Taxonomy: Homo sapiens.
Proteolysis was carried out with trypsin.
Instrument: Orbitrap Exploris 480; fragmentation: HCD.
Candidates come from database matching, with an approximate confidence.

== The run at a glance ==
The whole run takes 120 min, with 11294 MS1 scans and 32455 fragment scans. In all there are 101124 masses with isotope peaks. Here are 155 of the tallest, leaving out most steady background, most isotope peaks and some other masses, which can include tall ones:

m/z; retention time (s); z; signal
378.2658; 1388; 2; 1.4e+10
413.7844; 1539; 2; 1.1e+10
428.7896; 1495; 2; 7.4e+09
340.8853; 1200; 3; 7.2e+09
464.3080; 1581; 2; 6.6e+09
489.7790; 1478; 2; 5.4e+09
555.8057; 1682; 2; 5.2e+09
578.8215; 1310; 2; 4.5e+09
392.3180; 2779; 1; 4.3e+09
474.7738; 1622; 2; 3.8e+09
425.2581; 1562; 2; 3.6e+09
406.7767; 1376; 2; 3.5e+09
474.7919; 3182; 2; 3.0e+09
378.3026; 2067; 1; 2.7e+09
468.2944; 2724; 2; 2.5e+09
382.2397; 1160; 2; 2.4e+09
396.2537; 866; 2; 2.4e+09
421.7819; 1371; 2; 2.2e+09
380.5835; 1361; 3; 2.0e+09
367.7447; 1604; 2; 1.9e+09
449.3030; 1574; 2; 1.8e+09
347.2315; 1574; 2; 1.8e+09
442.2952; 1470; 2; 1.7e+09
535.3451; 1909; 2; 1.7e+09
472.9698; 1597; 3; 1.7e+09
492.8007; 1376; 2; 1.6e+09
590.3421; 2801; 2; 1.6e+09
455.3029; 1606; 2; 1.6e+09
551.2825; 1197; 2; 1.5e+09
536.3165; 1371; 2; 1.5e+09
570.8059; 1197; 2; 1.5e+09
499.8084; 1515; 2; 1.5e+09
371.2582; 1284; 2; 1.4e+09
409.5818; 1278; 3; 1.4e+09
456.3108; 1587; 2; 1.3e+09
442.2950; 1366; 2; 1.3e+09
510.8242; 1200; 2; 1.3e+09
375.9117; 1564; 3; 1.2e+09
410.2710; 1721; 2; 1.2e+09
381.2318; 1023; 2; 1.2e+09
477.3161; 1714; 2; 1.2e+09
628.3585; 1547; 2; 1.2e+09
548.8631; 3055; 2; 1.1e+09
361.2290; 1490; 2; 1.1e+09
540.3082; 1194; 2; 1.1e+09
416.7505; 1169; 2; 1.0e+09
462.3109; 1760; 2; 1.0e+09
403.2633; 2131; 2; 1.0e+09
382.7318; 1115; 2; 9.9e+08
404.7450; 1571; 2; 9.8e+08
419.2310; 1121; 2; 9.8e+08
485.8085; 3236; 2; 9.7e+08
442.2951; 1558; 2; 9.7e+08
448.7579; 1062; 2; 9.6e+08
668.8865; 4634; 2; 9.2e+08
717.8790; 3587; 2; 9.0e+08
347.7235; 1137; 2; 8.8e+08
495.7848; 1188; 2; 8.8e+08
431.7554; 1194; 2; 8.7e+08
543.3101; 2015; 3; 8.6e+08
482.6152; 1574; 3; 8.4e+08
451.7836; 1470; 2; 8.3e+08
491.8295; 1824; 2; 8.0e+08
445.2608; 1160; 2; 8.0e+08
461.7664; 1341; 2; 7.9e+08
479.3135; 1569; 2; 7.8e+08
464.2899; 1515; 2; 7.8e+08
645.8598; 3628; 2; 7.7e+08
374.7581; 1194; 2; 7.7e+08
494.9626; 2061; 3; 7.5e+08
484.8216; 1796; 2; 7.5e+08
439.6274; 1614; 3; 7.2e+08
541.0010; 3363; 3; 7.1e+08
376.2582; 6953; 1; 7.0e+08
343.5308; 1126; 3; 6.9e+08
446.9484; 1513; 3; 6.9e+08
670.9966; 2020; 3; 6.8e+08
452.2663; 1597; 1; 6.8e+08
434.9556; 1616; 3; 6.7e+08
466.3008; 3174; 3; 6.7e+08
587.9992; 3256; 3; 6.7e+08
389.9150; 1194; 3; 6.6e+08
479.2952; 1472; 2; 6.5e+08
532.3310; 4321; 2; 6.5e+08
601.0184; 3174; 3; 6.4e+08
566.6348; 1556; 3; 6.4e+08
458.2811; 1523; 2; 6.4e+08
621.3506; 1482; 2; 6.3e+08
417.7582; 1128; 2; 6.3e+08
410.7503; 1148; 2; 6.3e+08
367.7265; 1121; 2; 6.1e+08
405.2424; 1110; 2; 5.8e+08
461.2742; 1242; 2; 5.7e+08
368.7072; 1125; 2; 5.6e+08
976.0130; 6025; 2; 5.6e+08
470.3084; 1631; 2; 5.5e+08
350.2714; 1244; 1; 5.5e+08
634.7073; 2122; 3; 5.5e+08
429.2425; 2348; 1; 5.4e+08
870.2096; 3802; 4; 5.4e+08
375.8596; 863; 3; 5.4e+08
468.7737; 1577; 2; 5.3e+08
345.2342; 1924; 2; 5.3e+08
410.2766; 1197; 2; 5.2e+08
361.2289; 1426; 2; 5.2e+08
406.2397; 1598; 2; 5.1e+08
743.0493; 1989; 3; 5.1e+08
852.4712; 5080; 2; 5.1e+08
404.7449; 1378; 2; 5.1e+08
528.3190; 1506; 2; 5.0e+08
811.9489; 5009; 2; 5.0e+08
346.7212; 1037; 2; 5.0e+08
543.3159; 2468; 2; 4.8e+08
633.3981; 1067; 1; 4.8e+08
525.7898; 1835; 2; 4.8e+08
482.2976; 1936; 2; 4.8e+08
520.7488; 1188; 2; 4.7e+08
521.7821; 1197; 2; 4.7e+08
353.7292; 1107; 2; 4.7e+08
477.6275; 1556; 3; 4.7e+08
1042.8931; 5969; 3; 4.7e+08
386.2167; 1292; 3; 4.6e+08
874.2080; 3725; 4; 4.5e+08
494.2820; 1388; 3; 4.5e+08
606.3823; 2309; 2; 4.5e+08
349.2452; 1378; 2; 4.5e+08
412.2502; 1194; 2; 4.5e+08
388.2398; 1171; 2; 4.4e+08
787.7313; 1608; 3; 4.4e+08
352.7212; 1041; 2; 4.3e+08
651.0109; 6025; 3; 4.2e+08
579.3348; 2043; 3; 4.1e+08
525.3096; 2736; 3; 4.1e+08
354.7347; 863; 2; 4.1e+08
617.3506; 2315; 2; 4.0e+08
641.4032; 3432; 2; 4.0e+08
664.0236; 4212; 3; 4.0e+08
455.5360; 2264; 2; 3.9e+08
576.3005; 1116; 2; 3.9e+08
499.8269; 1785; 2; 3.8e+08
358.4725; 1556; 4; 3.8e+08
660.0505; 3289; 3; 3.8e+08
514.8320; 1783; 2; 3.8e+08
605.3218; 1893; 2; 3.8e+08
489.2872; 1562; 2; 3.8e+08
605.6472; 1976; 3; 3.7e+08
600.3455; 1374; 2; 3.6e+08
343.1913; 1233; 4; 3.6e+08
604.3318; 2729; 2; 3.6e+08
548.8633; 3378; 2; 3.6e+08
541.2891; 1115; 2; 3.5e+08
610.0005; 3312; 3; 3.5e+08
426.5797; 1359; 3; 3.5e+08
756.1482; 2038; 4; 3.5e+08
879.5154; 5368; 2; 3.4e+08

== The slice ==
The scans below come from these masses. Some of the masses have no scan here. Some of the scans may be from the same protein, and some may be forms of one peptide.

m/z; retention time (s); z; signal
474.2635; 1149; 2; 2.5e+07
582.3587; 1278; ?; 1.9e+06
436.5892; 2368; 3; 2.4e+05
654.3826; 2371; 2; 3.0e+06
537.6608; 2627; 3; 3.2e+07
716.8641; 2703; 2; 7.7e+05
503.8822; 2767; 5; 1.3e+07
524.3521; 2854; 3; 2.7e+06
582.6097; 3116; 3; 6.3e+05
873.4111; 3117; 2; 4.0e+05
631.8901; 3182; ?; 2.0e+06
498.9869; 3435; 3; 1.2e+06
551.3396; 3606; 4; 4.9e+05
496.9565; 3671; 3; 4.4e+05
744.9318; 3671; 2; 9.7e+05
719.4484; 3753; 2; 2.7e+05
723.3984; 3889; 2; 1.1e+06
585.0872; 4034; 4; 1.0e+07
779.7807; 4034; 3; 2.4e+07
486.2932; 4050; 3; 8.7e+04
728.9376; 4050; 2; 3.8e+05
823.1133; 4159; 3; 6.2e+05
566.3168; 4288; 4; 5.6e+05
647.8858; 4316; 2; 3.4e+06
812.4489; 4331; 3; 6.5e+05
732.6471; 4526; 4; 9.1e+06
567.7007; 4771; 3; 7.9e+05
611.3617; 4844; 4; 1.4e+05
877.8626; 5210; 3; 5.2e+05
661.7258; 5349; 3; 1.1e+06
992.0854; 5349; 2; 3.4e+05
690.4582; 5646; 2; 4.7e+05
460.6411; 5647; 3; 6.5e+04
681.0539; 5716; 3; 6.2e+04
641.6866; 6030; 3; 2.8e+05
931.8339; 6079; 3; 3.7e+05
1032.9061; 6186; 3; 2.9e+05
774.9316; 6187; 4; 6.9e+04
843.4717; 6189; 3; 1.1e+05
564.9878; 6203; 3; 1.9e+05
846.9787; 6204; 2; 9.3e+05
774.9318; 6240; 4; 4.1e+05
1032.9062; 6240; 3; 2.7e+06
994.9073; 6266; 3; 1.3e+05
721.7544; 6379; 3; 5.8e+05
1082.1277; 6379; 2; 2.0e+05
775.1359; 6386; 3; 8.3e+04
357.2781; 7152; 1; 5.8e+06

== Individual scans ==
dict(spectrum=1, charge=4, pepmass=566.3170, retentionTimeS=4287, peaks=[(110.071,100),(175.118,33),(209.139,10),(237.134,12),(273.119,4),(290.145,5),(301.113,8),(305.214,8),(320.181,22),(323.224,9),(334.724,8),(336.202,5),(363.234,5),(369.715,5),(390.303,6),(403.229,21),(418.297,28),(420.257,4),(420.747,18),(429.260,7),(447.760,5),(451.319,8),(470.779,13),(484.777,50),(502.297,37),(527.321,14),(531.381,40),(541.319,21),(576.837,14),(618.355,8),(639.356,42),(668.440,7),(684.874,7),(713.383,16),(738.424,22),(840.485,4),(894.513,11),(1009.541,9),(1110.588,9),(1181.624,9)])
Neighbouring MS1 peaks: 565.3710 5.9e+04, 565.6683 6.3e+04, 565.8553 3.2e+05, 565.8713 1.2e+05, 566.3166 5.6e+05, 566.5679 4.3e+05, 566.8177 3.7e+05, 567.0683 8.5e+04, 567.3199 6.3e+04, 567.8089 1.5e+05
Candidate peptides:
* (tmtpro)-IIHGN(deam)QIATN(deam)GVVHVIDR | 98%
Protein: Periostin (POSTN, Q15063)
Fragment annotation:
  175.118 y1
  290.145 y2
  403.229 y3
  502.297 y4
  639.356 y5
  320.181 y5++
  738.424 y6
  369.715 y6++
  894.513 y8
  447.760 y8++
  1009.541 y9
  1110.588 y10
  1181.624 y11
  418.297 b1
  531.381 b2
  668.440 b3
  334.724 b3++
  363.234 b4++
  840.485 b5
  420.747 b5++
  484.777 b6++
  541.319 b7++
  576.837 b8++
  684.874 b10++
  713.383 b11++
  273.119 y2-NH3
  618.355 b9-H2O++
  390.303 a1
  209.139 VH-CO internal
  237.134 VH internal
  301.113 GN(deam)Q internal
  336.202 VVH internal
  110.071 H immonium
  305.214 tag ion

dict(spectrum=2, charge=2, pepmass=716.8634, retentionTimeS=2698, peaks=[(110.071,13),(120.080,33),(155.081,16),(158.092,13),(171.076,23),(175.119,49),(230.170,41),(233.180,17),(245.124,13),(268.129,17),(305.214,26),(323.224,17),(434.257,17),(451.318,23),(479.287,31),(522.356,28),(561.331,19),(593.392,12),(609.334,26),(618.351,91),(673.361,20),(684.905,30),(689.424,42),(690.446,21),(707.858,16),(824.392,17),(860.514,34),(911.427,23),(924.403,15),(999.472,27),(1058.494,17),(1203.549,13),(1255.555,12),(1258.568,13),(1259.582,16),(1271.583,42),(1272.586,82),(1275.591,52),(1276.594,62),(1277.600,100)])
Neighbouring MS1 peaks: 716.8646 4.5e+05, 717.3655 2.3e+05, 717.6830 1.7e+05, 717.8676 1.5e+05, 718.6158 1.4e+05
Candidate peptides:
* (tmtpro)-ESSSESFISR | 99%
Protein: Rabankyrin-5 (ANKFY1, Q9P2R3)
Fragment annotation:
  175.119 y1
  609.334 y5
  999.472 y9
  434.257 b1
  824.392 b5
  911.427 b6
  1058.494 b7
  158.092 y1-NH3
  245.124 y2-NH3
  707.858 parent-H2O++
  120.080 F immonium
  305.214 tag ion

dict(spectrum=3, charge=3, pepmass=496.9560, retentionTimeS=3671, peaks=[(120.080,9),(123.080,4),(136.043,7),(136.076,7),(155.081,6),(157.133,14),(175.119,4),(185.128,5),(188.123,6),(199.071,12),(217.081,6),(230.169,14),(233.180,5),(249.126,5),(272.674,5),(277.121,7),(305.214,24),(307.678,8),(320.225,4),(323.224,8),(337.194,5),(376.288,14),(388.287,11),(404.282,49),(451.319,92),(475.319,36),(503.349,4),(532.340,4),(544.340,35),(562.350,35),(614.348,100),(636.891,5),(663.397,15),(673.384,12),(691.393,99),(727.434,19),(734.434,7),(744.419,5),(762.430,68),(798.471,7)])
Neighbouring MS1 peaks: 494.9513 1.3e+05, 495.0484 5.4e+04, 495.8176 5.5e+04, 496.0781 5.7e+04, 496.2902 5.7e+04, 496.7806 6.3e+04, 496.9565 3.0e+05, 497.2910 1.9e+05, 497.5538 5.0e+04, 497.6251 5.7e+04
Candidate peptides:
* (tmtpro)-VASEALM(diox)K(tmtpro) | 90%
Protein: Periostin (POSTN, Q15063)
Fragment annotation:
  451.319 y1
  614.348 y2
  307.678 y2++
  727.434 y3
  798.471 y4
  404.282 b1
  475.319 b2
  562.350 b3
  691.393 b4
  762.430 b5
  544.340 b3-H2O
  673.384 b4-H2O
  744.419 b5-H2O
  376.288 a1
  663.397 a4
  734.434 a5
  157.133 AL-CO internal
  185.128 AL internal
  199.071 SE-H2O internal
  217.081 SE internal
  249.126 LM(diox)-CO internal
  277.121 LM(diox) internal
  305.214 tag ion

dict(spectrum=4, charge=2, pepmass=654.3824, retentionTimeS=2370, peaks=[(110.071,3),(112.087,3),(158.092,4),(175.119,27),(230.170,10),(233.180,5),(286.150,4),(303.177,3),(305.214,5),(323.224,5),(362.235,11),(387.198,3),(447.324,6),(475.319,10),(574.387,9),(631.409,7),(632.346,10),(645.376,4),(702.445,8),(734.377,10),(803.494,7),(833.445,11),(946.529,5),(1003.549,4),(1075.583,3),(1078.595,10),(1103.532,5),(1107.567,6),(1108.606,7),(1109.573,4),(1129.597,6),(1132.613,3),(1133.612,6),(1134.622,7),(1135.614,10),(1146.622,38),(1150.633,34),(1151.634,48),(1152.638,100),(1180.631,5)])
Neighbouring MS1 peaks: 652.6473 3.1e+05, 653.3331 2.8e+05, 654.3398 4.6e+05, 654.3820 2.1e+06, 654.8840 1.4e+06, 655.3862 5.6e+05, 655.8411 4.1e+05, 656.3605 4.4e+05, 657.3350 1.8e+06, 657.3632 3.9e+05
Candidate peptides:
* (tmtpro)-GIVGATTTQR | 99%
Protein: Periostin (POSTN, Q15063)
Fragment annotation:
  175.119 y1
  303.177 y2
  734.377 y7
  833.445 y8
  946.529 y9
  362.235 b1
  475.319 b2
  574.387 b3
  631.409 b4
  702.445 b5
  803.494 b6
  158.092 y1-NH3
  286.150 y2-NH3
  387.198 y3-NH3
  447.324 a2
  645.376 parent-H2O++
  112.087 R-NH3 immonium
  305.214 tag ion

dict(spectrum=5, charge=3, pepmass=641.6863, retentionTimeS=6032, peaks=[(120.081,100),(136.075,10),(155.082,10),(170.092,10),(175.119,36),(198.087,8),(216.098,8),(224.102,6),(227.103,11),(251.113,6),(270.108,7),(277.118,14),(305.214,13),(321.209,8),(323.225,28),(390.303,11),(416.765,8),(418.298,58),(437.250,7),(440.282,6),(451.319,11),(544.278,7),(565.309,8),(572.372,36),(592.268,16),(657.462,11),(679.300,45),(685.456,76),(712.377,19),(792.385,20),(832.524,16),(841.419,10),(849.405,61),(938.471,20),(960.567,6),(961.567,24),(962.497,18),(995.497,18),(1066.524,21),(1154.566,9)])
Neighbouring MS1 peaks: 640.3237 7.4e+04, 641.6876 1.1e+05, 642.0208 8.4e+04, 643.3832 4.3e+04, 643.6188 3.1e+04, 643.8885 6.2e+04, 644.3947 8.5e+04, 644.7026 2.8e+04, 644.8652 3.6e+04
Candidate peptides:
* (tmtpro)-IPGIFELGISSQSDR | 99%
Protein: Complement component C8 beta chain (C8B, P07358)
Fragment annotation:
  175.119 y1
  592.268 y5
  679.300 y6
  792.385 y7
  849.405 y8
  962.497 y9
  418.298 b1
  572.372 b3
  685.456 b4
  832.524 b5
  961.567 b6
  390.303 a1
  657.462 a4
  155.082 PG internal
  198.087 SQ-H2O internal
  216.098 SQ internal
  277.118 FE internal
  544.278 PGIFE internal
  120.081 F immonium
  305.214 tag ion

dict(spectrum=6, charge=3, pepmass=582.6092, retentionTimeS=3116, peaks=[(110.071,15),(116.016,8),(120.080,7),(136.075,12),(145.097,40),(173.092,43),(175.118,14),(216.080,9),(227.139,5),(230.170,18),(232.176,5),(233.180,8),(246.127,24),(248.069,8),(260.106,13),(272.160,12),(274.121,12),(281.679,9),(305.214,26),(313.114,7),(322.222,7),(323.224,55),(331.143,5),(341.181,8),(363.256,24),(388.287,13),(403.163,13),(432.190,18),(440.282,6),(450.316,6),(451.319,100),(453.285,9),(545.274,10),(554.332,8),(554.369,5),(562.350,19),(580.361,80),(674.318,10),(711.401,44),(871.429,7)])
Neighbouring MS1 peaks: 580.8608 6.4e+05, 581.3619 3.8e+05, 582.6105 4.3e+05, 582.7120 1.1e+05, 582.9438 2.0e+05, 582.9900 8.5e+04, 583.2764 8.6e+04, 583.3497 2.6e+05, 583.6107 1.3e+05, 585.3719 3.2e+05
Candidate peptides:
* TAVC(cam)IENSC(cam)MEK(tmtpro) | 99%
Protein: Periostin (POSTN, Q15063)
Fragment annotation:
  451.319 y1
  580.361 y2
  711.401 y3
  871.429 y4
  173.092 b2
  272.160 b3
  432.190 b4
  545.274 b5
  674.318 b6
  562.350 y2-H2O
  281.679 y2-H2O++
  145.097 a2
  246.127 C(cam)I-CO internal
  248.069 SC(cam) internal
  260.106 VC(cam) internal
  274.121 C(cam)I internal
  331.143 AVC(cam) internal
  403.163 C(cam)IE internal
  305.214 tag ion

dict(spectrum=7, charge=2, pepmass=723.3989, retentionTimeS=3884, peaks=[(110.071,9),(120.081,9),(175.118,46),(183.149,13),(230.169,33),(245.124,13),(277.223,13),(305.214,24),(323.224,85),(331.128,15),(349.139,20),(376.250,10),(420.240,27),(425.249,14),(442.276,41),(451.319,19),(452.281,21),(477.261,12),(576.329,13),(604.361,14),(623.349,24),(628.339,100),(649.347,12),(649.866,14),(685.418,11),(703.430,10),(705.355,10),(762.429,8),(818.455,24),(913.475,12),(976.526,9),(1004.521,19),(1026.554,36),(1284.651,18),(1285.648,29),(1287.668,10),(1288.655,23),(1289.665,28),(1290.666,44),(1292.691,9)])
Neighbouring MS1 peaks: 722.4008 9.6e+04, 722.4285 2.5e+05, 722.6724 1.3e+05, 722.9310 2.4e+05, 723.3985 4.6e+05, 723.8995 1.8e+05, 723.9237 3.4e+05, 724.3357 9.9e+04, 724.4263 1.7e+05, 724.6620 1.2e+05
Candidate peptides:
* (tmtpro)-DIAVDGEPLGR | 99%
Protein: Peptidyl-prolyl cis-trans isomerase A (PPIA, P62937)
Fragment annotation:
  175.118 y1
  442.276 y4
  628.339 y6
  913.475 y9
  1026.554 y10
  420.240 b1
  604.361 b3
  703.430 b4
  818.455 b5
  1004.521 b7
  425.249 y4-NH3
  685.418 b4-H2O
  976.526 a7
  305.214 tag ion

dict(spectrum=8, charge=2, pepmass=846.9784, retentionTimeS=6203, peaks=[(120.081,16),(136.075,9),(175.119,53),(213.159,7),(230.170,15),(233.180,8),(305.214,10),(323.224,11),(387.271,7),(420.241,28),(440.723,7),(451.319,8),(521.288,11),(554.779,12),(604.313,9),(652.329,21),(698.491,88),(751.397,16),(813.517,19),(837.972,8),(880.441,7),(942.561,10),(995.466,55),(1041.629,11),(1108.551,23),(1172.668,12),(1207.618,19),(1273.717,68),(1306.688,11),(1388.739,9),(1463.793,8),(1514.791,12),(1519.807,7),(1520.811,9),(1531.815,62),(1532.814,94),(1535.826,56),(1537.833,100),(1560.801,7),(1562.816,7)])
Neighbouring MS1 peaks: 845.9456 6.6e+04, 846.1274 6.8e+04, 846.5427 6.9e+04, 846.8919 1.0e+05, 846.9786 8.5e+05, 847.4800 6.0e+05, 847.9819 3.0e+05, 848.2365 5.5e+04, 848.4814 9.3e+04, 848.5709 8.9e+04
Candidate peptides:
* (tmtpro)-DTMVEDLVVLVR | 99%
Protein: Complement component C8 beta chain (C8B, P07358)
Fragment annotation:
  175.119 y1
  387.271 y3
  698.491 y6
  813.517 y7
  942.561 y8
  1041.629 y9
  1172.668 y10
  1273.717 y11
  420.241 b1
  521.288 b2
  652.329 b3
  751.397 b4
  880.441 b5
  995.466 b6
  1108.551 b7
  1207.618 b8
  1306.688 b9
  837.972 parent-H2O++
  213.159 LV internal
  305.214 tag ion

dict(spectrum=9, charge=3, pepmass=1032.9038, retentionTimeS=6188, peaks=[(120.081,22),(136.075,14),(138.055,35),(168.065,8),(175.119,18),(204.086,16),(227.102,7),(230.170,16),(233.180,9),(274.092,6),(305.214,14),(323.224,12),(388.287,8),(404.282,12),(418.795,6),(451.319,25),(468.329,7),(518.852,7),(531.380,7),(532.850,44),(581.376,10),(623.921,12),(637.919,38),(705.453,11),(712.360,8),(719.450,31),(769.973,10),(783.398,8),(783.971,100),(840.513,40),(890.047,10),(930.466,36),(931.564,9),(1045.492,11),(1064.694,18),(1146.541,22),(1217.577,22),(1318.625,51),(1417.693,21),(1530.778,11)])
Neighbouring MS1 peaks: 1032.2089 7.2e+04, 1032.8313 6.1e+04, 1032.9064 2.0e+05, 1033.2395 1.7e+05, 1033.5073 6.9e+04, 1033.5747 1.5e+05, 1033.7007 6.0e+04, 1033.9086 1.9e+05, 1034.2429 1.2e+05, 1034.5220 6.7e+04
Candidate peptides:
* (tmtpro)-VK(tmtpro)VEPLYELVTATDFAYSSTVR | 99%
Protein: Complement component C8 beta chain (C8B, P07358)
Fragment annotation:
  175.119 y1
  712.360 y6
  783.398 y7
  930.466 y8
  1045.492 y9
  1146.541 y10
  1217.577 y11
  1318.625 y12
  1417.693 y13
  1530.778 y14
  404.282 b1
  418.795 b2++
  468.329 b3++
  1064.694 b4
  532.850 b4++
  581.376 b5++
  637.919 b6++
  719.450 b7++
  783.971 b8++
  840.513 b9++
  890.047 b10++
  931.564 b11-H2O++
  227.102 EP internal
  120.081 F immonium
  136.075 Y immonium
  305.214 tag ion

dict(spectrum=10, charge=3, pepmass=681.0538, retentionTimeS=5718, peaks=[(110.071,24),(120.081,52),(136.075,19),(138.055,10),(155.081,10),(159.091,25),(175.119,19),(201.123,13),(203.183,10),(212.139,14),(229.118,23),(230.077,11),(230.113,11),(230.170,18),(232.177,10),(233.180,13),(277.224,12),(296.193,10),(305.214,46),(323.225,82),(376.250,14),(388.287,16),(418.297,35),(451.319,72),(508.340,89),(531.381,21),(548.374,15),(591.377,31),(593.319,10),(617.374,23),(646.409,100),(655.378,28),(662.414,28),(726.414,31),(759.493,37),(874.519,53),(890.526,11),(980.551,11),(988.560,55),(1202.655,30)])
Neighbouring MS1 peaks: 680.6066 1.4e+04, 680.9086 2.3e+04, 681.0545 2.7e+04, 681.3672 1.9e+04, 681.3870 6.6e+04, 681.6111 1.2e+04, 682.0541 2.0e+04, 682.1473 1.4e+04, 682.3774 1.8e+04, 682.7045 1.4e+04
Candidate peptides:
* (tmtpro)-ILDIDNVDLAM(ox)GK(tmtpro) | 99%
Protein: Mitochondrial import inner membrane translocase subunit TIM44 (TIMM44, O43615)
Fragment annotation:
  451.319 y1
  508.340 y2
  655.378 y3
  726.414 y4
  418.297 b1
  531.381 b2
  646.409 b3
  759.493 b4
  874.519 b5
  988.560 b6
  1202.655 b8
  591.377 y3-CH4SO
  662.414 y4-CH4SO
  890.526 y6-CH4SO
  201.123 LD-CO internal
  229.118 LD internal
  230.077 DN internal
  305.214 tag ion

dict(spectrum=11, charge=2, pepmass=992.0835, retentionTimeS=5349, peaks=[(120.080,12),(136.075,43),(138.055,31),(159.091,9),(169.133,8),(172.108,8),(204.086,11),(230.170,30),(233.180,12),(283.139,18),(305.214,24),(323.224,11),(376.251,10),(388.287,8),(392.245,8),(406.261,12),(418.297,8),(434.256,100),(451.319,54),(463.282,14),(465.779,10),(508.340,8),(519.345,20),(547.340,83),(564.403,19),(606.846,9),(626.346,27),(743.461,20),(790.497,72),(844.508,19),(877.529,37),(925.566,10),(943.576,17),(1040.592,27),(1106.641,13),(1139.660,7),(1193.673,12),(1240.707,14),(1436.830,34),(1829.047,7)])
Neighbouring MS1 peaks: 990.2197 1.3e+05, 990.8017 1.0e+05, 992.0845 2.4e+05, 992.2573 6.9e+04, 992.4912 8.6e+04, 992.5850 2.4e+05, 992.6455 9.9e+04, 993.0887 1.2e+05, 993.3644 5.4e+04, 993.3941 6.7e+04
Candidate peptides:
* (tmtpro)-EIPVTVYSPEIK(tmtpro) | 99%
Protein: a variant or close relative of Periostin (POSTN, Q15063)
Fragment annotation:
  451.319 y1
  564.403 y2
  790.497 y4
  877.529 y5
  1040.592 y6
  1139.660 y7
  1240.707 y8
  1436.830 y10
  434.256 b1
  547.340 b2
  743.461 b4
  844.508 b5
  943.576 b6
  1106.641 b7
  1193.673 b8
  925.566 b6-H2O
  406.261 a1
  519.345 a2
  136.075 Y immonium
  305.214 tag ion

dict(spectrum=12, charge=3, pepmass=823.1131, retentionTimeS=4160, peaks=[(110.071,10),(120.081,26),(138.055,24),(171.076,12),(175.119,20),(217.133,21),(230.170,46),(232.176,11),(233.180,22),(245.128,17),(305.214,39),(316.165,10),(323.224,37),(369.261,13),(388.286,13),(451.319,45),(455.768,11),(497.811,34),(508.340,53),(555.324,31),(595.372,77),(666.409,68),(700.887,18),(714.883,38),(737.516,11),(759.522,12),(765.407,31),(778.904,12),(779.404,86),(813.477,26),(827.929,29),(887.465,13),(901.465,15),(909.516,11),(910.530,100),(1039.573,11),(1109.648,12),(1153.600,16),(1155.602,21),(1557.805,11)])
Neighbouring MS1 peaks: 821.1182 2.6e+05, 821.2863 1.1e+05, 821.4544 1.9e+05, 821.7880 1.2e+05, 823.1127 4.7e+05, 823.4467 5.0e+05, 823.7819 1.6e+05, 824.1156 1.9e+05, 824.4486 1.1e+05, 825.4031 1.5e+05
Candidate peptides:
* (tmtpro)-K(tmtpro)AADDTW(diox)EPFASGK(tmtpro) | 90%
Protein: Transthyretin (TTR, P02766)
Fragment annotation:
  451.319 y1
  508.340 y2
  595.372 y3
  666.409 y4
  813.477 y5
  910.530 y6
  455.768 y6++
  1039.573 y7
  737.516 b1
  369.261 b1++
  497.811 b4++
  1109.648 b5
  555.324 b5++
  714.883 b7++
  1557.805 b8
  779.404 b8++
  827.929 b9++
  901.465 b10++
  217.133 PF-CO internal
  245.128 PF internal
  316.165 PFA internal
  120.081 F immonium
  305.214 tag ion

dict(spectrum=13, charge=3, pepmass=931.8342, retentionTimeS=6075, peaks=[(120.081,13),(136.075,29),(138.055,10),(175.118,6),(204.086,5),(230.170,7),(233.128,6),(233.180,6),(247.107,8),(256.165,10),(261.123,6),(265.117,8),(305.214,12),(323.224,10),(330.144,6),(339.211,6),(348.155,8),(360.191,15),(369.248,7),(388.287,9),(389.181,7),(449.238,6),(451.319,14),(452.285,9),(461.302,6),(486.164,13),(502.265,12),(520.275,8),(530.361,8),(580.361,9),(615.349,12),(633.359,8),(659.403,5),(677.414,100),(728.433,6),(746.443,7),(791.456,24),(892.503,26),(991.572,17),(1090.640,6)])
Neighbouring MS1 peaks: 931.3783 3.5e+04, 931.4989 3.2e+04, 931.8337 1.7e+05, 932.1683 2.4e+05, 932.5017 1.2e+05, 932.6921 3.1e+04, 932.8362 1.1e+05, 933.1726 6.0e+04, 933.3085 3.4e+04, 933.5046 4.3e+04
Candidate peptides:
* YTIAALLSPYSYSTTAVVTNPK(tmtpro)E | 99%
Protein: Transthyretin (TTR, P02766)
Fragment annotation:
  580.361 y2
  677.414 y3
  339.211 y3++
  791.456 y4
  892.503 y5
  991.572 y6
  1090.640 y7
  265.117 b2
  449.238 b4
  520.275 b5
  633.359 b6
  746.443 b7
  659.403 y3-H2O
  247.107 b2-H2O
  360.191 b3-H2O
  502.265 b5-H2O
  615.349 b6-H2O
  728.433 b7-H2O
  233.128 PY-CO internal
  256.165 IAA internal
  261.123 PY internal
  330.144 SPY-H2O internal
  348.155 SPY internal
  369.248 IAAL internal
  530.361 PK(tmtpro) internal
  136.075 Y immonium
  305.214 tag ion

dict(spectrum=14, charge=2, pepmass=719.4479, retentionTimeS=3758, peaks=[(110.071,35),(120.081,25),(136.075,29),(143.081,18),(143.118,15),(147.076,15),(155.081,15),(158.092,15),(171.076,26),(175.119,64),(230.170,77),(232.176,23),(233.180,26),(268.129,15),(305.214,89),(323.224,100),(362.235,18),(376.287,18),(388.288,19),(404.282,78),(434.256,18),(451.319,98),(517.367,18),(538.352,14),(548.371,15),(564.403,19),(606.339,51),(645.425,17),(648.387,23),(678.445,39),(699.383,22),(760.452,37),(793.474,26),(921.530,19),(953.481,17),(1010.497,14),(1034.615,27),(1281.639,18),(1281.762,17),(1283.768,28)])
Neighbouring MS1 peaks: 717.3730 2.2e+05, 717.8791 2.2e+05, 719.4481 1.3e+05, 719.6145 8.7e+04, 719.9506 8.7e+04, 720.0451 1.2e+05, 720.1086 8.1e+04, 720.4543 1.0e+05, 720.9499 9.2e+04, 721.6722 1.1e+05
Candidate peptides:
* (tmtpro)-VIQN(deam)NLK(tmtpro) | 99%
Protein: Nidogen-2 (NID2, Q14112)
Fragment annotation:
  451.319 y1
  564.403 y2
  678.445 y3
  793.474 y4
  921.530 y5
  1034.615 y6
  404.282 b1
  517.367 b2
  645.425 b3
  760.452 b4
  376.287 a1
  305.214 tag ion

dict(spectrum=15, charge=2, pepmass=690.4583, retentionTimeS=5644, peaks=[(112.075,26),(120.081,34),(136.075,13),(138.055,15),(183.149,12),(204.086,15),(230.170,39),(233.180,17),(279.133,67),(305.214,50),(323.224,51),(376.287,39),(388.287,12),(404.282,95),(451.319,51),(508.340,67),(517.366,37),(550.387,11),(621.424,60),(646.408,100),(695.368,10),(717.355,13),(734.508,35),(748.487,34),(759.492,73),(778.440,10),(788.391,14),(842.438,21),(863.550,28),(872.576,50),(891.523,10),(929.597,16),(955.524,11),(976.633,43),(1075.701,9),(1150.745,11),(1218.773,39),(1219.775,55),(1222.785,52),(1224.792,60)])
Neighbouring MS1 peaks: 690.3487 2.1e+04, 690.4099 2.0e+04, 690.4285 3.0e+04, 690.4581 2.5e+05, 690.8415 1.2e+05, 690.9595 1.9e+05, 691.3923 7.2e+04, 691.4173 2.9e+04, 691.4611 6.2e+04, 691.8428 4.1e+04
Candidate peptides:
* (tmtpro)-VLEILGK(tmtpro) | 90%
Protein: Nicotinamide phosphoribosyltransferase (NAMPT, P43490)
Fragment annotation:
  451.319 y1
  508.340 y2
  621.424 y3
  734.508 y4
  863.550 y5
  976.633 y6
  404.282 b1
  517.366 b2
  646.408 b3
  759.492 b4
  872.576 b5
  929.597 b6
  376.287 a1
  305.214 tag ion

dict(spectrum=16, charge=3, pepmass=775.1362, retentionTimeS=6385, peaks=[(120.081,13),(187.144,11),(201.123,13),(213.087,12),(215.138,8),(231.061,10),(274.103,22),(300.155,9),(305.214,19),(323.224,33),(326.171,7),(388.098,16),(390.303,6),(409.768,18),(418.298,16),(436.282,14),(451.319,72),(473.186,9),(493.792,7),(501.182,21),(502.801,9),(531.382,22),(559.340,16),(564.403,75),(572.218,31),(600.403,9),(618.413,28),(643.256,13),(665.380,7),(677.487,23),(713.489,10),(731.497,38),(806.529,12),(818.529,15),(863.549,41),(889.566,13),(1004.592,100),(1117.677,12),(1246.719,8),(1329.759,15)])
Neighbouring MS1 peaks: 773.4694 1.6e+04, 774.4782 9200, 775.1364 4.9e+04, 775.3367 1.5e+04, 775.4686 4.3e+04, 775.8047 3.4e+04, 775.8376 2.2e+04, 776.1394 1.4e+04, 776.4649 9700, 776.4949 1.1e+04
Candidate peptides:
* (tmtpro)-ILSISADIETIGEILK(tmtpro) | 99%
Protein: Heterogeneous nuclear ribonucleoprotein K (HNRNPK, P61978)
Fragment annotation:
  451.319 y1
  564.403 y2
  677.487 y3
  806.529 y4
  863.549 y5
  418.298 b1
  531.382 b2
  618.413 b3
  731.497 b4
  818.529 b5
  889.566 b6
  1004.592 b7
  1117.677 b8
  1246.719 b9
  600.403 b3-H2O
  713.489 b4-H2O
  1329.759 b10-H2O
  390.303 a1
  187.144 TI-CO internal
  201.123 LS internal
  215.138 TI internal
  274.103 SAD internal
  300.155 ADI internal
  305.214 tag ion

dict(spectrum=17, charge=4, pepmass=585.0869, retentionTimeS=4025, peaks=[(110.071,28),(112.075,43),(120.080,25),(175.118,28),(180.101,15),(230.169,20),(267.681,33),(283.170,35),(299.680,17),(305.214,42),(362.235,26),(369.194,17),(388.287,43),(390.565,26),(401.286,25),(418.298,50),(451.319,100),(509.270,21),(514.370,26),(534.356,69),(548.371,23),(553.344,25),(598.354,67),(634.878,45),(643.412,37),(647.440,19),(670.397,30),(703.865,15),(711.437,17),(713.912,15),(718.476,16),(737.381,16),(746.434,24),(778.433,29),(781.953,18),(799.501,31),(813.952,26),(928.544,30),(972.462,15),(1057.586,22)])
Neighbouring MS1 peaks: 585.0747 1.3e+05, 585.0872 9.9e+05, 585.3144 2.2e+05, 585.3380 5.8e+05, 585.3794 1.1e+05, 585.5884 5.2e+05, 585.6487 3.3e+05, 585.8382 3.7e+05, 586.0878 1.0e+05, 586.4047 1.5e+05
Candidate peptides:
* (tmtpro)-IM(ox)GDK(tmtpro)VASEALM(ox)K(tmtpro) | 99%
Protein: Periostin (POSTN, Q15063)
Fragment annotation:
  451.319 y1
  598.354 y2
  299.680 y2++
  711.437 y3
  418.298 b1
  737.381 b4
  634.878 b6++
  670.397 b7++
  713.912 b8++
  778.433 b9++
  813.952 b10++
  534.356 y2-CH4SO
  267.681 y2-CH4SO++
  647.440 y3-CH4SO
  718.476 y4-CH4SO
  305.214 tag ion

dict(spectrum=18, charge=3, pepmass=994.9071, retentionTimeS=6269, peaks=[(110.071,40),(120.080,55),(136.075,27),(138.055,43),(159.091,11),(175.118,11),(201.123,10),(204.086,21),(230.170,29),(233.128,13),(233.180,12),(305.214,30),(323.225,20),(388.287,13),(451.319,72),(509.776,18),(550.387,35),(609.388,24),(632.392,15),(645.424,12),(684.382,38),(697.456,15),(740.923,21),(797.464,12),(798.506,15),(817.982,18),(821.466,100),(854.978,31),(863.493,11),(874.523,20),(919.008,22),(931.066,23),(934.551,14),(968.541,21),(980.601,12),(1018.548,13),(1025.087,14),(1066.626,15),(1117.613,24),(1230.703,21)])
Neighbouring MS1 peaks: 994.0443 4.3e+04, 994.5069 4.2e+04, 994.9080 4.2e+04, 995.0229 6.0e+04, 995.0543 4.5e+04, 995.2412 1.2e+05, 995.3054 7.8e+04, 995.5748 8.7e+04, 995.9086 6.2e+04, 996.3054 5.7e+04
Candidate peptides:
* (tmtpro)-DIVTNNGVIHLIDQVLIPDSAK(tmtpro) | 99%
Protein: Periostin (POSTN, Q15063)
Fragment annotation:
  451.319 y1
  609.388 y3
  821.466 y5
  934.551 y6
  632.392 b3
  1018.548 b7
  1117.613 b8
  1230.703 b9
  684.382 b10++
  740.923 b11++
  797.464 b12++
  854.978 b13++
  919.008 b14++
  968.541 b15++
  1025.087 b16++
  201.123 VT internal
  110.071 H immonium
  305.214 tag ion

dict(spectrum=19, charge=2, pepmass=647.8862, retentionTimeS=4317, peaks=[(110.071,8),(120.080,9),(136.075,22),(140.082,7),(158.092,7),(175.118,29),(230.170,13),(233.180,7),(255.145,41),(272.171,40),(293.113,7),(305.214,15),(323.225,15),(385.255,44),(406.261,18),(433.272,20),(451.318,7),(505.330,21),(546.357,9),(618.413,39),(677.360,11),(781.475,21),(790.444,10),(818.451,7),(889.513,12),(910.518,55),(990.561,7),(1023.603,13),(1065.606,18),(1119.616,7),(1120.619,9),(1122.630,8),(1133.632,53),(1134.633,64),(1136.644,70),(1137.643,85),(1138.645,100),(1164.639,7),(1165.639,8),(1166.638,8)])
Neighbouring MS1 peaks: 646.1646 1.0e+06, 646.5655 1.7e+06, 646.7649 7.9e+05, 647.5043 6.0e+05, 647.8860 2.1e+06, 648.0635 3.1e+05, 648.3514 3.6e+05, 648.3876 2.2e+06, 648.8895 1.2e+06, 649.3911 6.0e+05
Candidate peptides:
* (tmtpro)-TVIYEIPR | 99%
Protein: Platelet-derived growth factor subunit A (PDGFA, P04085)
Fragment annotation:
  175.118 y1
  272.171 y2
  385.255 y3
  677.360 y5
  790.444 y6
  889.513 y7
  406.261 b1
  505.330 b2
  618.413 b3
  781.475 b4
  910.518 b5
  1023.603 b6
  158.092 y1-NH3
  255.145 y2-NH3
  293.113 YE internal
  136.075 Y immonium
  305.214 tag ion

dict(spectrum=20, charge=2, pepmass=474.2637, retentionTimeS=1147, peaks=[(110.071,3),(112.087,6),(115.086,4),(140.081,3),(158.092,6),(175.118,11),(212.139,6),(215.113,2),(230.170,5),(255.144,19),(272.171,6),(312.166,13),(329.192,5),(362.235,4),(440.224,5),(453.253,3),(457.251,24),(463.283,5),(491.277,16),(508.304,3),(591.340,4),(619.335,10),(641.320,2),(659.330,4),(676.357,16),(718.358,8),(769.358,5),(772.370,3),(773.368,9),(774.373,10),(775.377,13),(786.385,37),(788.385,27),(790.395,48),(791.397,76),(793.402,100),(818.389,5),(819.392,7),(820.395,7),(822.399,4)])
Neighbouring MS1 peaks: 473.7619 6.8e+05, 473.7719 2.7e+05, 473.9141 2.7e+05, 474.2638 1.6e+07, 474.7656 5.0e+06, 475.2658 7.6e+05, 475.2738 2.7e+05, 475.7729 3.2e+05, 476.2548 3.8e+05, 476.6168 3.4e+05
Candidate peptides:
* (tmtpro)-GDAAGPR | 60%
Protein: Activating molecule in BECN1-regulated autophagy protein 1 (AMBRA1, Q9C0C7), if the peptide is right
Fragment annotation:
  175.118 y1
  272.171 y2
  329.192 y3
  362.235 b1
  619.335 b4
  676.357 b5
  158.092 y1-NH3
  255.144 y2-NH3
  312.166 y3-NH3
  591.340 a4
  112.087 R-NH3 immonium

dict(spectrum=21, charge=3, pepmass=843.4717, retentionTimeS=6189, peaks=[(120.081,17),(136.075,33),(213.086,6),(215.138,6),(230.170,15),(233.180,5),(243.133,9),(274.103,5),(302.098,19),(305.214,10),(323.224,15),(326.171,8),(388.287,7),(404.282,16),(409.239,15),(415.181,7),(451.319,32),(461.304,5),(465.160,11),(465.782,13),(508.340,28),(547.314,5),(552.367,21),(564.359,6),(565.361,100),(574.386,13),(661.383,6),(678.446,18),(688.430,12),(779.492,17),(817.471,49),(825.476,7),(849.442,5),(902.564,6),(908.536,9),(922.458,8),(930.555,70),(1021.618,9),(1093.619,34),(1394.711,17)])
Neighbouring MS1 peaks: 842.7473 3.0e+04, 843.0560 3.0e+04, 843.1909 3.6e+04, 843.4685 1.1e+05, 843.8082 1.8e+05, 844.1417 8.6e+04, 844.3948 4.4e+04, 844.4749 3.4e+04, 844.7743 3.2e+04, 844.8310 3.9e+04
Candidate peptides:
* (tmtpro)-VGLNELYN(deam)GQ(deam)ILETIGGK(tmtpro) | 95%
Protein: Periostin (POSTN, Q15063)
Fragment annotation:
  451.319 y1
  508.340 y2
  565.361 y3
  678.446 y4
  779.492 y5
  908.536 y6
  1021.618 y7
  404.282 b1
  461.304 b2
  574.386 b3
  688.430 b4
  817.471 b5
  930.555 b6
  1093.619 b7
  1394.711 b10
  902.564 a6
  215.138 TI internal
  243.133 EL internal
  302.098 N(deam)GQ(deam) internal
  415.181 N(deam)GQ(deam)I internal
  465.160 YN(deam)GQ(deam) internal
  136.075 Y immonium
  305.214 tag ion

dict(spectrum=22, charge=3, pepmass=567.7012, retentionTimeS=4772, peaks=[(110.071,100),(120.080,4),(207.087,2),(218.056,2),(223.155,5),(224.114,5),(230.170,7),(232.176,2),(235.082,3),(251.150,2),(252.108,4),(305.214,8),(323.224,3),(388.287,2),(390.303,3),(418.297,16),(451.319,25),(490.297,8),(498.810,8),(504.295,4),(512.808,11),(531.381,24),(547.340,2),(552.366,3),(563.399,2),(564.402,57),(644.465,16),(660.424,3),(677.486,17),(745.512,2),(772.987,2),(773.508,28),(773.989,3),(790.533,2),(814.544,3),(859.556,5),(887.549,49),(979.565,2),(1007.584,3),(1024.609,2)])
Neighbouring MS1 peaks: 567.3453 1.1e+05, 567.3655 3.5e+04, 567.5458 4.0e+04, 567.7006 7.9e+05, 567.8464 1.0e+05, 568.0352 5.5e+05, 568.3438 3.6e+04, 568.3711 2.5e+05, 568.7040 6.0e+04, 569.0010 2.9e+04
Candidate peptides:
* (tmtpro)-LILQ(deam)NHILK(tmtpro) | 95%
Protein: Periostin (POSTN, Q15063)
Fragment annotation:
  451.319 y1
  564.402 y2
  677.486 y3
  814.544 y4
  418.297 b1
  531.381 b2
  644.465 b3
  773.508 b4
  887.549 b5
  1024.609 b6
  512.808 b6++
  1007.584 b6-NH3
  504.295 b6-NH3++
  390.303 a1
  745.512 a4
  859.556 a5
  223.155 HI-CO internal
  224.114 NH-CO internal
  251.150 HI internal
  252.108 NH internal
  110.071 H immonium
  305.214 tag ion

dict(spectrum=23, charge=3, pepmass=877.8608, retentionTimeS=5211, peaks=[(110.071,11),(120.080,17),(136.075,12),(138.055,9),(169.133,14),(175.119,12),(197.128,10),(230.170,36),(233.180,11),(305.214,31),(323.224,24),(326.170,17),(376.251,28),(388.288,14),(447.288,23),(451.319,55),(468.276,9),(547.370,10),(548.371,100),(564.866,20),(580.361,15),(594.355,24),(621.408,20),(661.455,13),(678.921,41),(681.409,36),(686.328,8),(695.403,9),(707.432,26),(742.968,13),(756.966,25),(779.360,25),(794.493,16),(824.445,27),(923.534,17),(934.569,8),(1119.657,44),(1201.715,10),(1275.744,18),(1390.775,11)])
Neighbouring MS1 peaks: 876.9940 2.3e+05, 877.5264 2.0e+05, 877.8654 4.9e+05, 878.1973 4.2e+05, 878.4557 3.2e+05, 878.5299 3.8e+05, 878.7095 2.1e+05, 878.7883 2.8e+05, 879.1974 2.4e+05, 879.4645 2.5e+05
Candidate peptides: none found

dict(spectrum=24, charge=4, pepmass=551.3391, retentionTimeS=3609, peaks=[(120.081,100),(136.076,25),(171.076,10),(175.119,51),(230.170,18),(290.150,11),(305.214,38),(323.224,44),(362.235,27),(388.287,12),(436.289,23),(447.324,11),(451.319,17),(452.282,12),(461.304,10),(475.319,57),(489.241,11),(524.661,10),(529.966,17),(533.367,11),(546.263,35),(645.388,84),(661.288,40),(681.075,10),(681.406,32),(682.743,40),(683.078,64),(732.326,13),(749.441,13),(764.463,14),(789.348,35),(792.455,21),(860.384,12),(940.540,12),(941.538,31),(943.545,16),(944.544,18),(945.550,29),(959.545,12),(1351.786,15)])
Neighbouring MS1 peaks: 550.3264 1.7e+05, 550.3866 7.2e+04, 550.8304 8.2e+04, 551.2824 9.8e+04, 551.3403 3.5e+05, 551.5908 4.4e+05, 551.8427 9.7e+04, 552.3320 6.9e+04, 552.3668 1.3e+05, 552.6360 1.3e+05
Candidate peptides: no peptide assigned

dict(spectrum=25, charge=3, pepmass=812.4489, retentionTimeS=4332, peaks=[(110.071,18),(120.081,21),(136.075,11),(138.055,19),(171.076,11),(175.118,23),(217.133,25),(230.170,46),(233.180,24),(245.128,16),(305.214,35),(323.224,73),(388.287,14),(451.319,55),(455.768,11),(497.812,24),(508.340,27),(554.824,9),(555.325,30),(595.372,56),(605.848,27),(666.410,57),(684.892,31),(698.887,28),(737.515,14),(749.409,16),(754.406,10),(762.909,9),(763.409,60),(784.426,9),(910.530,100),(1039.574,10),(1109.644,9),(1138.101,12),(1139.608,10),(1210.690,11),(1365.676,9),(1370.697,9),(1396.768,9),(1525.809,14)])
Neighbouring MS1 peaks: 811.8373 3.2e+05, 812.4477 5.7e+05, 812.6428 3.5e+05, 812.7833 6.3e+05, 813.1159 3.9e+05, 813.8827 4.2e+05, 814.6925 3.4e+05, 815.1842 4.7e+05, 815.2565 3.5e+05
Relative to scan 12, this peptide measures about 31.99 Da lighter. Recurring here: that scan's b5++, y1, y2, y3, y4, y6, y6++ and y7. Moved by the same mass, divided by the ion's charge: that scan's b7++ to 698.887, b8 to 1525.809, b8++ to 763.409.
Candidate peptides:
* (tmtpro)-K(tmtpro)AADDTWEPFASGK(tmtpro) | 99%
Protein: Transthyretin (TTR, P02766)
Fragment annotation:
  451.319 y1
  508.340 y2
  595.372 y3
  666.410 y4
  910.530 y6
  455.768 y6++
  1039.574 y7
  737.515 b1
  497.812 b4++
  1109.644 b5
  555.325 b5++
  1210.690 b6
  605.848 b6++
  1396.768 b7
  698.887 b7++
  1525.809 b8
  763.409 b8++
  754.406 b8-H2O++
  217.133 PF-CO internal
  245.128 PF internal
  120.081 F immonium
  305.214 tag ion

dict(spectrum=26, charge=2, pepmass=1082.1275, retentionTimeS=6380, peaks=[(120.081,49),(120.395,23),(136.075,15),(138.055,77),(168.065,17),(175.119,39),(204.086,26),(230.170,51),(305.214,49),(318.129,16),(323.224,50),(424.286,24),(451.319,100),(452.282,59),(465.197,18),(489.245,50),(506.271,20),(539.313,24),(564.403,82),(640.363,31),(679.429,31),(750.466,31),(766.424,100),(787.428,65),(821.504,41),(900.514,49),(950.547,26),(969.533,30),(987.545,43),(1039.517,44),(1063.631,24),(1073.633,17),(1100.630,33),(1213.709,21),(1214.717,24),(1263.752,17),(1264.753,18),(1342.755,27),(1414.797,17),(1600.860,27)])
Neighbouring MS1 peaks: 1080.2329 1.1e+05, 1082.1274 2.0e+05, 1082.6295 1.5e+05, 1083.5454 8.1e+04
Candidate peptides:
* (tmtpro)-FSTFLSLLEAADLK(tmtpro) | 99%
Protein: Periostin (POSTN, Q15063)
Fragment annotation:
  451.319 y1
  564.403 y2
  679.429 y3
  750.466 y4
  821.504 y5
  950.547 y6
  1063.631 y7
  1263.752 y9
  452.282 b1
  539.313 b2
  640.363 b3
  787.428 b4
  900.514 b5
  987.545 b6
  1100.630 b7
  1213.709 b8
  1342.755 b9
  969.533 b6-H2O
  424.286 a1
  120.081 F immonium
  305.214 tag ion
  1214.717 b8 isotope
  1264.753 y9 isotope

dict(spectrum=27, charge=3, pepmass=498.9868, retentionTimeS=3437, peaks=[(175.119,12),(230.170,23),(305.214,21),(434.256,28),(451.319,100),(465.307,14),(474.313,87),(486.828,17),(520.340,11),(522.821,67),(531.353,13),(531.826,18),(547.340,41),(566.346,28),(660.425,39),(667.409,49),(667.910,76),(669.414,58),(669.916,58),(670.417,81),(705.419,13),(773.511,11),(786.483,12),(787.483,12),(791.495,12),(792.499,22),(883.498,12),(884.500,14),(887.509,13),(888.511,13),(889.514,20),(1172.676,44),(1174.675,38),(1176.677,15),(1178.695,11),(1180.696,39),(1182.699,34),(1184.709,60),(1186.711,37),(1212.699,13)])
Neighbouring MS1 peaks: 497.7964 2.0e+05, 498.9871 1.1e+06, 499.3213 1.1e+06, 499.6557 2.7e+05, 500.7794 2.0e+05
Candidate peptides:
* (tmtpro)-EILIRDK(tmtpro) | 98%
Protein: Periostin (POSTN, Q15063)
Fragment annotation:
  451.319 y1
  566.346 y2
  531.353 y6++
  434.256 b1
  547.340 b2
  660.425 b3
  773.511 b4
  465.307 b5++
  522.821 b6++
  705.419 y3-NH3
  305.214 tag ion

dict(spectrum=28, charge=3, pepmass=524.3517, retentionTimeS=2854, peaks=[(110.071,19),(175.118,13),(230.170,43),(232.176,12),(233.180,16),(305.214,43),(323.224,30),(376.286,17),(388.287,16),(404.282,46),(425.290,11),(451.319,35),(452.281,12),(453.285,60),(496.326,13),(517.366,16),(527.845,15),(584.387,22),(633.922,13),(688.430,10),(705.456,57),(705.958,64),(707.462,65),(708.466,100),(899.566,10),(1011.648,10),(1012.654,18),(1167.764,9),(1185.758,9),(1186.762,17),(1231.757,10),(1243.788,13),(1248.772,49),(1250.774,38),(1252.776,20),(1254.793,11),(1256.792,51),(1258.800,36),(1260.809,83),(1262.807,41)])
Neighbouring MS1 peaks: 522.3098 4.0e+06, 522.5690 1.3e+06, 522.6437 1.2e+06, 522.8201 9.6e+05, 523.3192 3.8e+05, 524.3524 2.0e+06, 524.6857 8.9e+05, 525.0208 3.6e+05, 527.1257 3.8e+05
Candidate peptides:
* (tmtpro)-VIGK(tmtpro)GGK(tmtpro) | 90%
Protein: Heterogeneous nuclear ribonucleoprotein K (HNRNPK, P61978) (or a close relative)
Fragment annotation:
  451.319 y1
  527.845 y5++
  1167.764 y6
  584.387 y6++
  404.282 b1
  517.366 b2
  376.286 a1
  305.214 tag ion

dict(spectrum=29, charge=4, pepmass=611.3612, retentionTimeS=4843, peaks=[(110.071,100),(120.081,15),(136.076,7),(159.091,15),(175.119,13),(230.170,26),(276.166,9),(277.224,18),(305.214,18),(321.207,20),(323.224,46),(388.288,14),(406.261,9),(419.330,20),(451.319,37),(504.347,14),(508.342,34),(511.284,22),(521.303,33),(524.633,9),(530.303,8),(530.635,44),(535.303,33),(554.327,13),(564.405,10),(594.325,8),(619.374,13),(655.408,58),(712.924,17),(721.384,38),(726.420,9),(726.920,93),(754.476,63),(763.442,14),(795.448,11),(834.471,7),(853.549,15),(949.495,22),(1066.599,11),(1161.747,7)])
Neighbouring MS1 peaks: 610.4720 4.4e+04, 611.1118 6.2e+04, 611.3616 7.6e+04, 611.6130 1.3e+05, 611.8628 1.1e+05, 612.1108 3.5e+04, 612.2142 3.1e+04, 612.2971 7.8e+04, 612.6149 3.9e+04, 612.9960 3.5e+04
Candidate peptides: unassigned

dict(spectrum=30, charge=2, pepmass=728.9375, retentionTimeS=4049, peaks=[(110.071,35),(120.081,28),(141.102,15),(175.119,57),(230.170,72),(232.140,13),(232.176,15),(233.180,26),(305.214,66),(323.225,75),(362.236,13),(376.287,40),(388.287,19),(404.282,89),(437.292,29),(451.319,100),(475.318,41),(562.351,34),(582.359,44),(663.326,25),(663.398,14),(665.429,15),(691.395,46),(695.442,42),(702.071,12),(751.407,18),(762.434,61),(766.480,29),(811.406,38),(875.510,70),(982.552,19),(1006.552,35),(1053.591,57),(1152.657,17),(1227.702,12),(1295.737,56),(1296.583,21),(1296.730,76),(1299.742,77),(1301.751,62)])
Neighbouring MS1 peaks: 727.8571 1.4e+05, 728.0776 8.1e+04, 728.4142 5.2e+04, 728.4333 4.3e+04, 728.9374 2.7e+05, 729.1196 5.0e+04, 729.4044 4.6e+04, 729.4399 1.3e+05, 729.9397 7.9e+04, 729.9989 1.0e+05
Compared with scan 3, this peptide measures about 31.99 Da lighter. Shared peaks include that scan's b1, b2, b3, b4, b5 and y1. Shifted by that mass: that scan's y2 to 582.359, y3 to 695.442, y4 to 766.480.
Candidate peptides:
* (tmtpro)-VASEALMK(tmtpro) | 99%
Protein: Periostin (POSTN, Q15063)
Fragment annotation:
  451.319 y1
  582.359 y2
  695.442 y3
  766.480 y4
  982.552 y6
  1053.591 y7
  404.282 b1
  475.318 b2
  562.351 b3
  691.395 b4
  762.434 b5
  875.510 b6
  1006.552 b7
  376.287 a1
  663.398 a4
  305.214 tag ion

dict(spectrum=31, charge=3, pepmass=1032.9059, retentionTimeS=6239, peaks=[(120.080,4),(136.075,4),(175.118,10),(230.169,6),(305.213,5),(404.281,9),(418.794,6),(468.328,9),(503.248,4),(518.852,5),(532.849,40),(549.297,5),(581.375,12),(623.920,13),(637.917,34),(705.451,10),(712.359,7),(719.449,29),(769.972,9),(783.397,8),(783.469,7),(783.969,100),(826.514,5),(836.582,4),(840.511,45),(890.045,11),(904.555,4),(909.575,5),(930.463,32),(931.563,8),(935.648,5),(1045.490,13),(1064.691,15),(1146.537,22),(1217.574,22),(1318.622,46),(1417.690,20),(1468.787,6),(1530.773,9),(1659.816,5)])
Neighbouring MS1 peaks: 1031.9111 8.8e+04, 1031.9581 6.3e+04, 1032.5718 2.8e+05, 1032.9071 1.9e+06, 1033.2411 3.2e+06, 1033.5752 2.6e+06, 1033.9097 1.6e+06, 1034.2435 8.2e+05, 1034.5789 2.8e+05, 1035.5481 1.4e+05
Same precursor as scan 9. Recurring here: scan 9's y7, y8, y9, y10, y11, y12, y13 and y14.
Candidate peptides:
* (tmtpro)-VK(tmtpro)VEPLYELVTATDFAYSSTVR | 99%
Protein: Complement component C8 beta chain (C8B, P07358)
Fragment annotation:
  175.118 y1
  549.297 y5
  712.359 y6
  783.397 y7
  930.463 y8
  1045.490 y9
  1146.537 y10
  1217.574 y11
  1318.622 y12
  1417.690 y13
  1530.773 y14
  1659.816 y15
  404.281 b1
  836.582 b2
  418.794 b2++
  935.648 b3
  468.328 b3++
  1064.691 b4
  532.849 b4++
  581.375 b5++
  637.917 b6++
  719.449 b7++
  783.969 b8++
  840.511 b9++
  890.045 b10++
  931.563 b11-H2O++
  503.248 EPLY internal
  120.080 F immonium
  136.075 Y immonium
  305.213 tag ion

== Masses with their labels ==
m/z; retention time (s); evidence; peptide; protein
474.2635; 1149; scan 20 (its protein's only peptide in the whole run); (tmtpro)-GDAAGPR (uncertain); AMBRA1, if the peptide is right (rests on one peptide)
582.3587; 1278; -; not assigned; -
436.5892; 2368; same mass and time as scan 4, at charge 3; (tmtpro)-GIVGATTTQR; POSTN
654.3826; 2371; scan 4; (tmtpro)-GIVGATTTQR; POSTN
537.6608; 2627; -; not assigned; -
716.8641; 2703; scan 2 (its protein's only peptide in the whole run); (tmtpro)-ESSSESFISR; ANKFY1 (rests on one peptide)
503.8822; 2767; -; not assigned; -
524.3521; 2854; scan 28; (tmtpro)-VIGK(tmtpro)GGK(tmtpro); HNRNPK (or a close relative)
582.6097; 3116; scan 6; TAVC(cam)IENSC(cam)MEK(tmtpro); POSTN
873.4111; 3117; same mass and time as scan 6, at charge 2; TAVC(cam)IENSC(cam)MEK(tmtpro); POSTN
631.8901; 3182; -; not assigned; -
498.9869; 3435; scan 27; (tmtpro)-EILIRDK(tmtpro); POSTN
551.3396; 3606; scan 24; not assigned; -
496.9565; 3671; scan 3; (tmtpro)-VASEALM(diox)K(tmtpro); POSTN
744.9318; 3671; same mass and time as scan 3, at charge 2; (tmtpro)-VASEALM(diox)K(tmtpro); POSTN
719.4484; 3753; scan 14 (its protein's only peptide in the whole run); (tmtpro)-VIQN(deam)NLK(tmtpro); NID2 (rests on one peptide)
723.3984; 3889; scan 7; (tmtpro)-DIAVDGEPLGR; PPIA
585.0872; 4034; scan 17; (tmtpro)-IM(ox)GDK(tmtpro)VASEALM(ox)K(tmtpro); POSTN
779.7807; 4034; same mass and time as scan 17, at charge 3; (tmtpro)-IM(ox)GDK(tmtpro)VASEALM(ox)K(tmtpro); POSTN
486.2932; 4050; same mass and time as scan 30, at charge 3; (tmtpro)-VASEALMK(tmtpro); POSTN
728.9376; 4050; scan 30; (tmtpro)-VASEALMK(tmtpro); POSTN
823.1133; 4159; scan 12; (tmtpro)-K(tmtpro)AADDTW(diox)EPFASGK(tmtpro); TTR
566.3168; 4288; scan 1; (tmtpro)-IIHGN(deam)QIATN(deam)GVVHVIDR; POSTN
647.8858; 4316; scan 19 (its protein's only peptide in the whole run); (tmtpro)-TVIYEIPR; PDGFA (rests on one peptide)
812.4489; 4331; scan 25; (tmtpro)-K(tmtpro)AADDTWEPFASGK(tmtpro); TTR
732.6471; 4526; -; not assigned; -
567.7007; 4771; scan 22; (tmtpro)-LILQ(deam)NHILK(tmtpro); POSTN
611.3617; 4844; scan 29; not assigned; -
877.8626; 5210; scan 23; not assigned; -
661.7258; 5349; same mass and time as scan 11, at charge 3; (tmtpro)-EIPVTVYSPEIK(tmtpro); a variant or close relative of POSTN
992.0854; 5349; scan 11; (tmtpro)-EIPVTVYSPEIK(tmtpro); a variant or close relative of POSTN
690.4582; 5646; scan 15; (tmtpro)-VLEILGK(tmtpro); NAMPT
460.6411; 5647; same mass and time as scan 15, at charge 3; (tmtpro)-VLEILGK(tmtpro); NAMPT
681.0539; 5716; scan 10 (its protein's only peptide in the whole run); (tmtpro)-ILDIDNVDLAM(ox)GK(tmtpro); TIMM44 (rests on one peptide)
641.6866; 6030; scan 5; (tmtpro)-IPGIFELGISSQSDR; C8B
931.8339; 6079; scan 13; YTIAALLSPYSYSTTAVVTNPK(tmtpro)E; TTR
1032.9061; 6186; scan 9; (tmtpro)-VK(tmtpro)VEPLYELVTATDFAYSSTVR; C8B
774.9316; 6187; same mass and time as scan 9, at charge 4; (tmtpro)-VK(tmtpro)VEPLYELVTATDFAYSSTVR; C8B
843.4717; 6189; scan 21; (tmtpro)-VGLNELYN(deam)GQ(deam)ILETIGGK(tmtpro); POSTN
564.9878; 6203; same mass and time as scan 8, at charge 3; (tmtpro)-DTMVEDLVVLVR; C8B
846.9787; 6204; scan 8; (tmtpro)-DTMVEDLVVLVR; C8B
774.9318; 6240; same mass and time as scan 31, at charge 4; (tmtpro)-VK(tmtpro)VEPLYELVTATDFAYSSTVR; C8B
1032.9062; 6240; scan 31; (tmtpro)-VK(tmtpro)VEPLYELVTATDFAYSSTVR; C8B
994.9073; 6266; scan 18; (tmtpro)-DIVTNNGVIHLIDQVLIPDSAK(tmtpro); POSTN
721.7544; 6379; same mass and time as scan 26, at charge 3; (tmtpro)-FSTFLSLLEAADLK(tmtpro); POSTN
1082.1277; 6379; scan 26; (tmtpro)-FSTFLSLLEAADLK(tmtpro); POSTN
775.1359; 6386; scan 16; (tmtpro)-ILSISADIETIGEILK(tmtpro); HNRNPK
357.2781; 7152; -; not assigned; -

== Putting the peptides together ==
- Scans 1, 3, 4, 6, 11, 17, 18, 21, 22, 26, 27 and 30: 11 peptides of Periostin (POSTN, Q15063) or of its close relatives.
- Scans 5, 8, 9 and 31: 3 peptides of Complement component C8 beta chain (C8B, P07358). These scans cover residues 260-274, 417-428 and 465-486 of its 591 residues.
- Scans 12, 13 and 25: 2 peptides of Transthyretin (TTR, P02766). These scans cover residues 55-68 and 125-147 of its 147 residues.
- Scans 16 and 28: 2 peptides of Heterogeneous nuclear ribonucleoprotein K (HNRNPK, P61978). These scans cover residues 57-63 and 87-102 of its 463 residues. 1 of the peptides could also come from a close relative.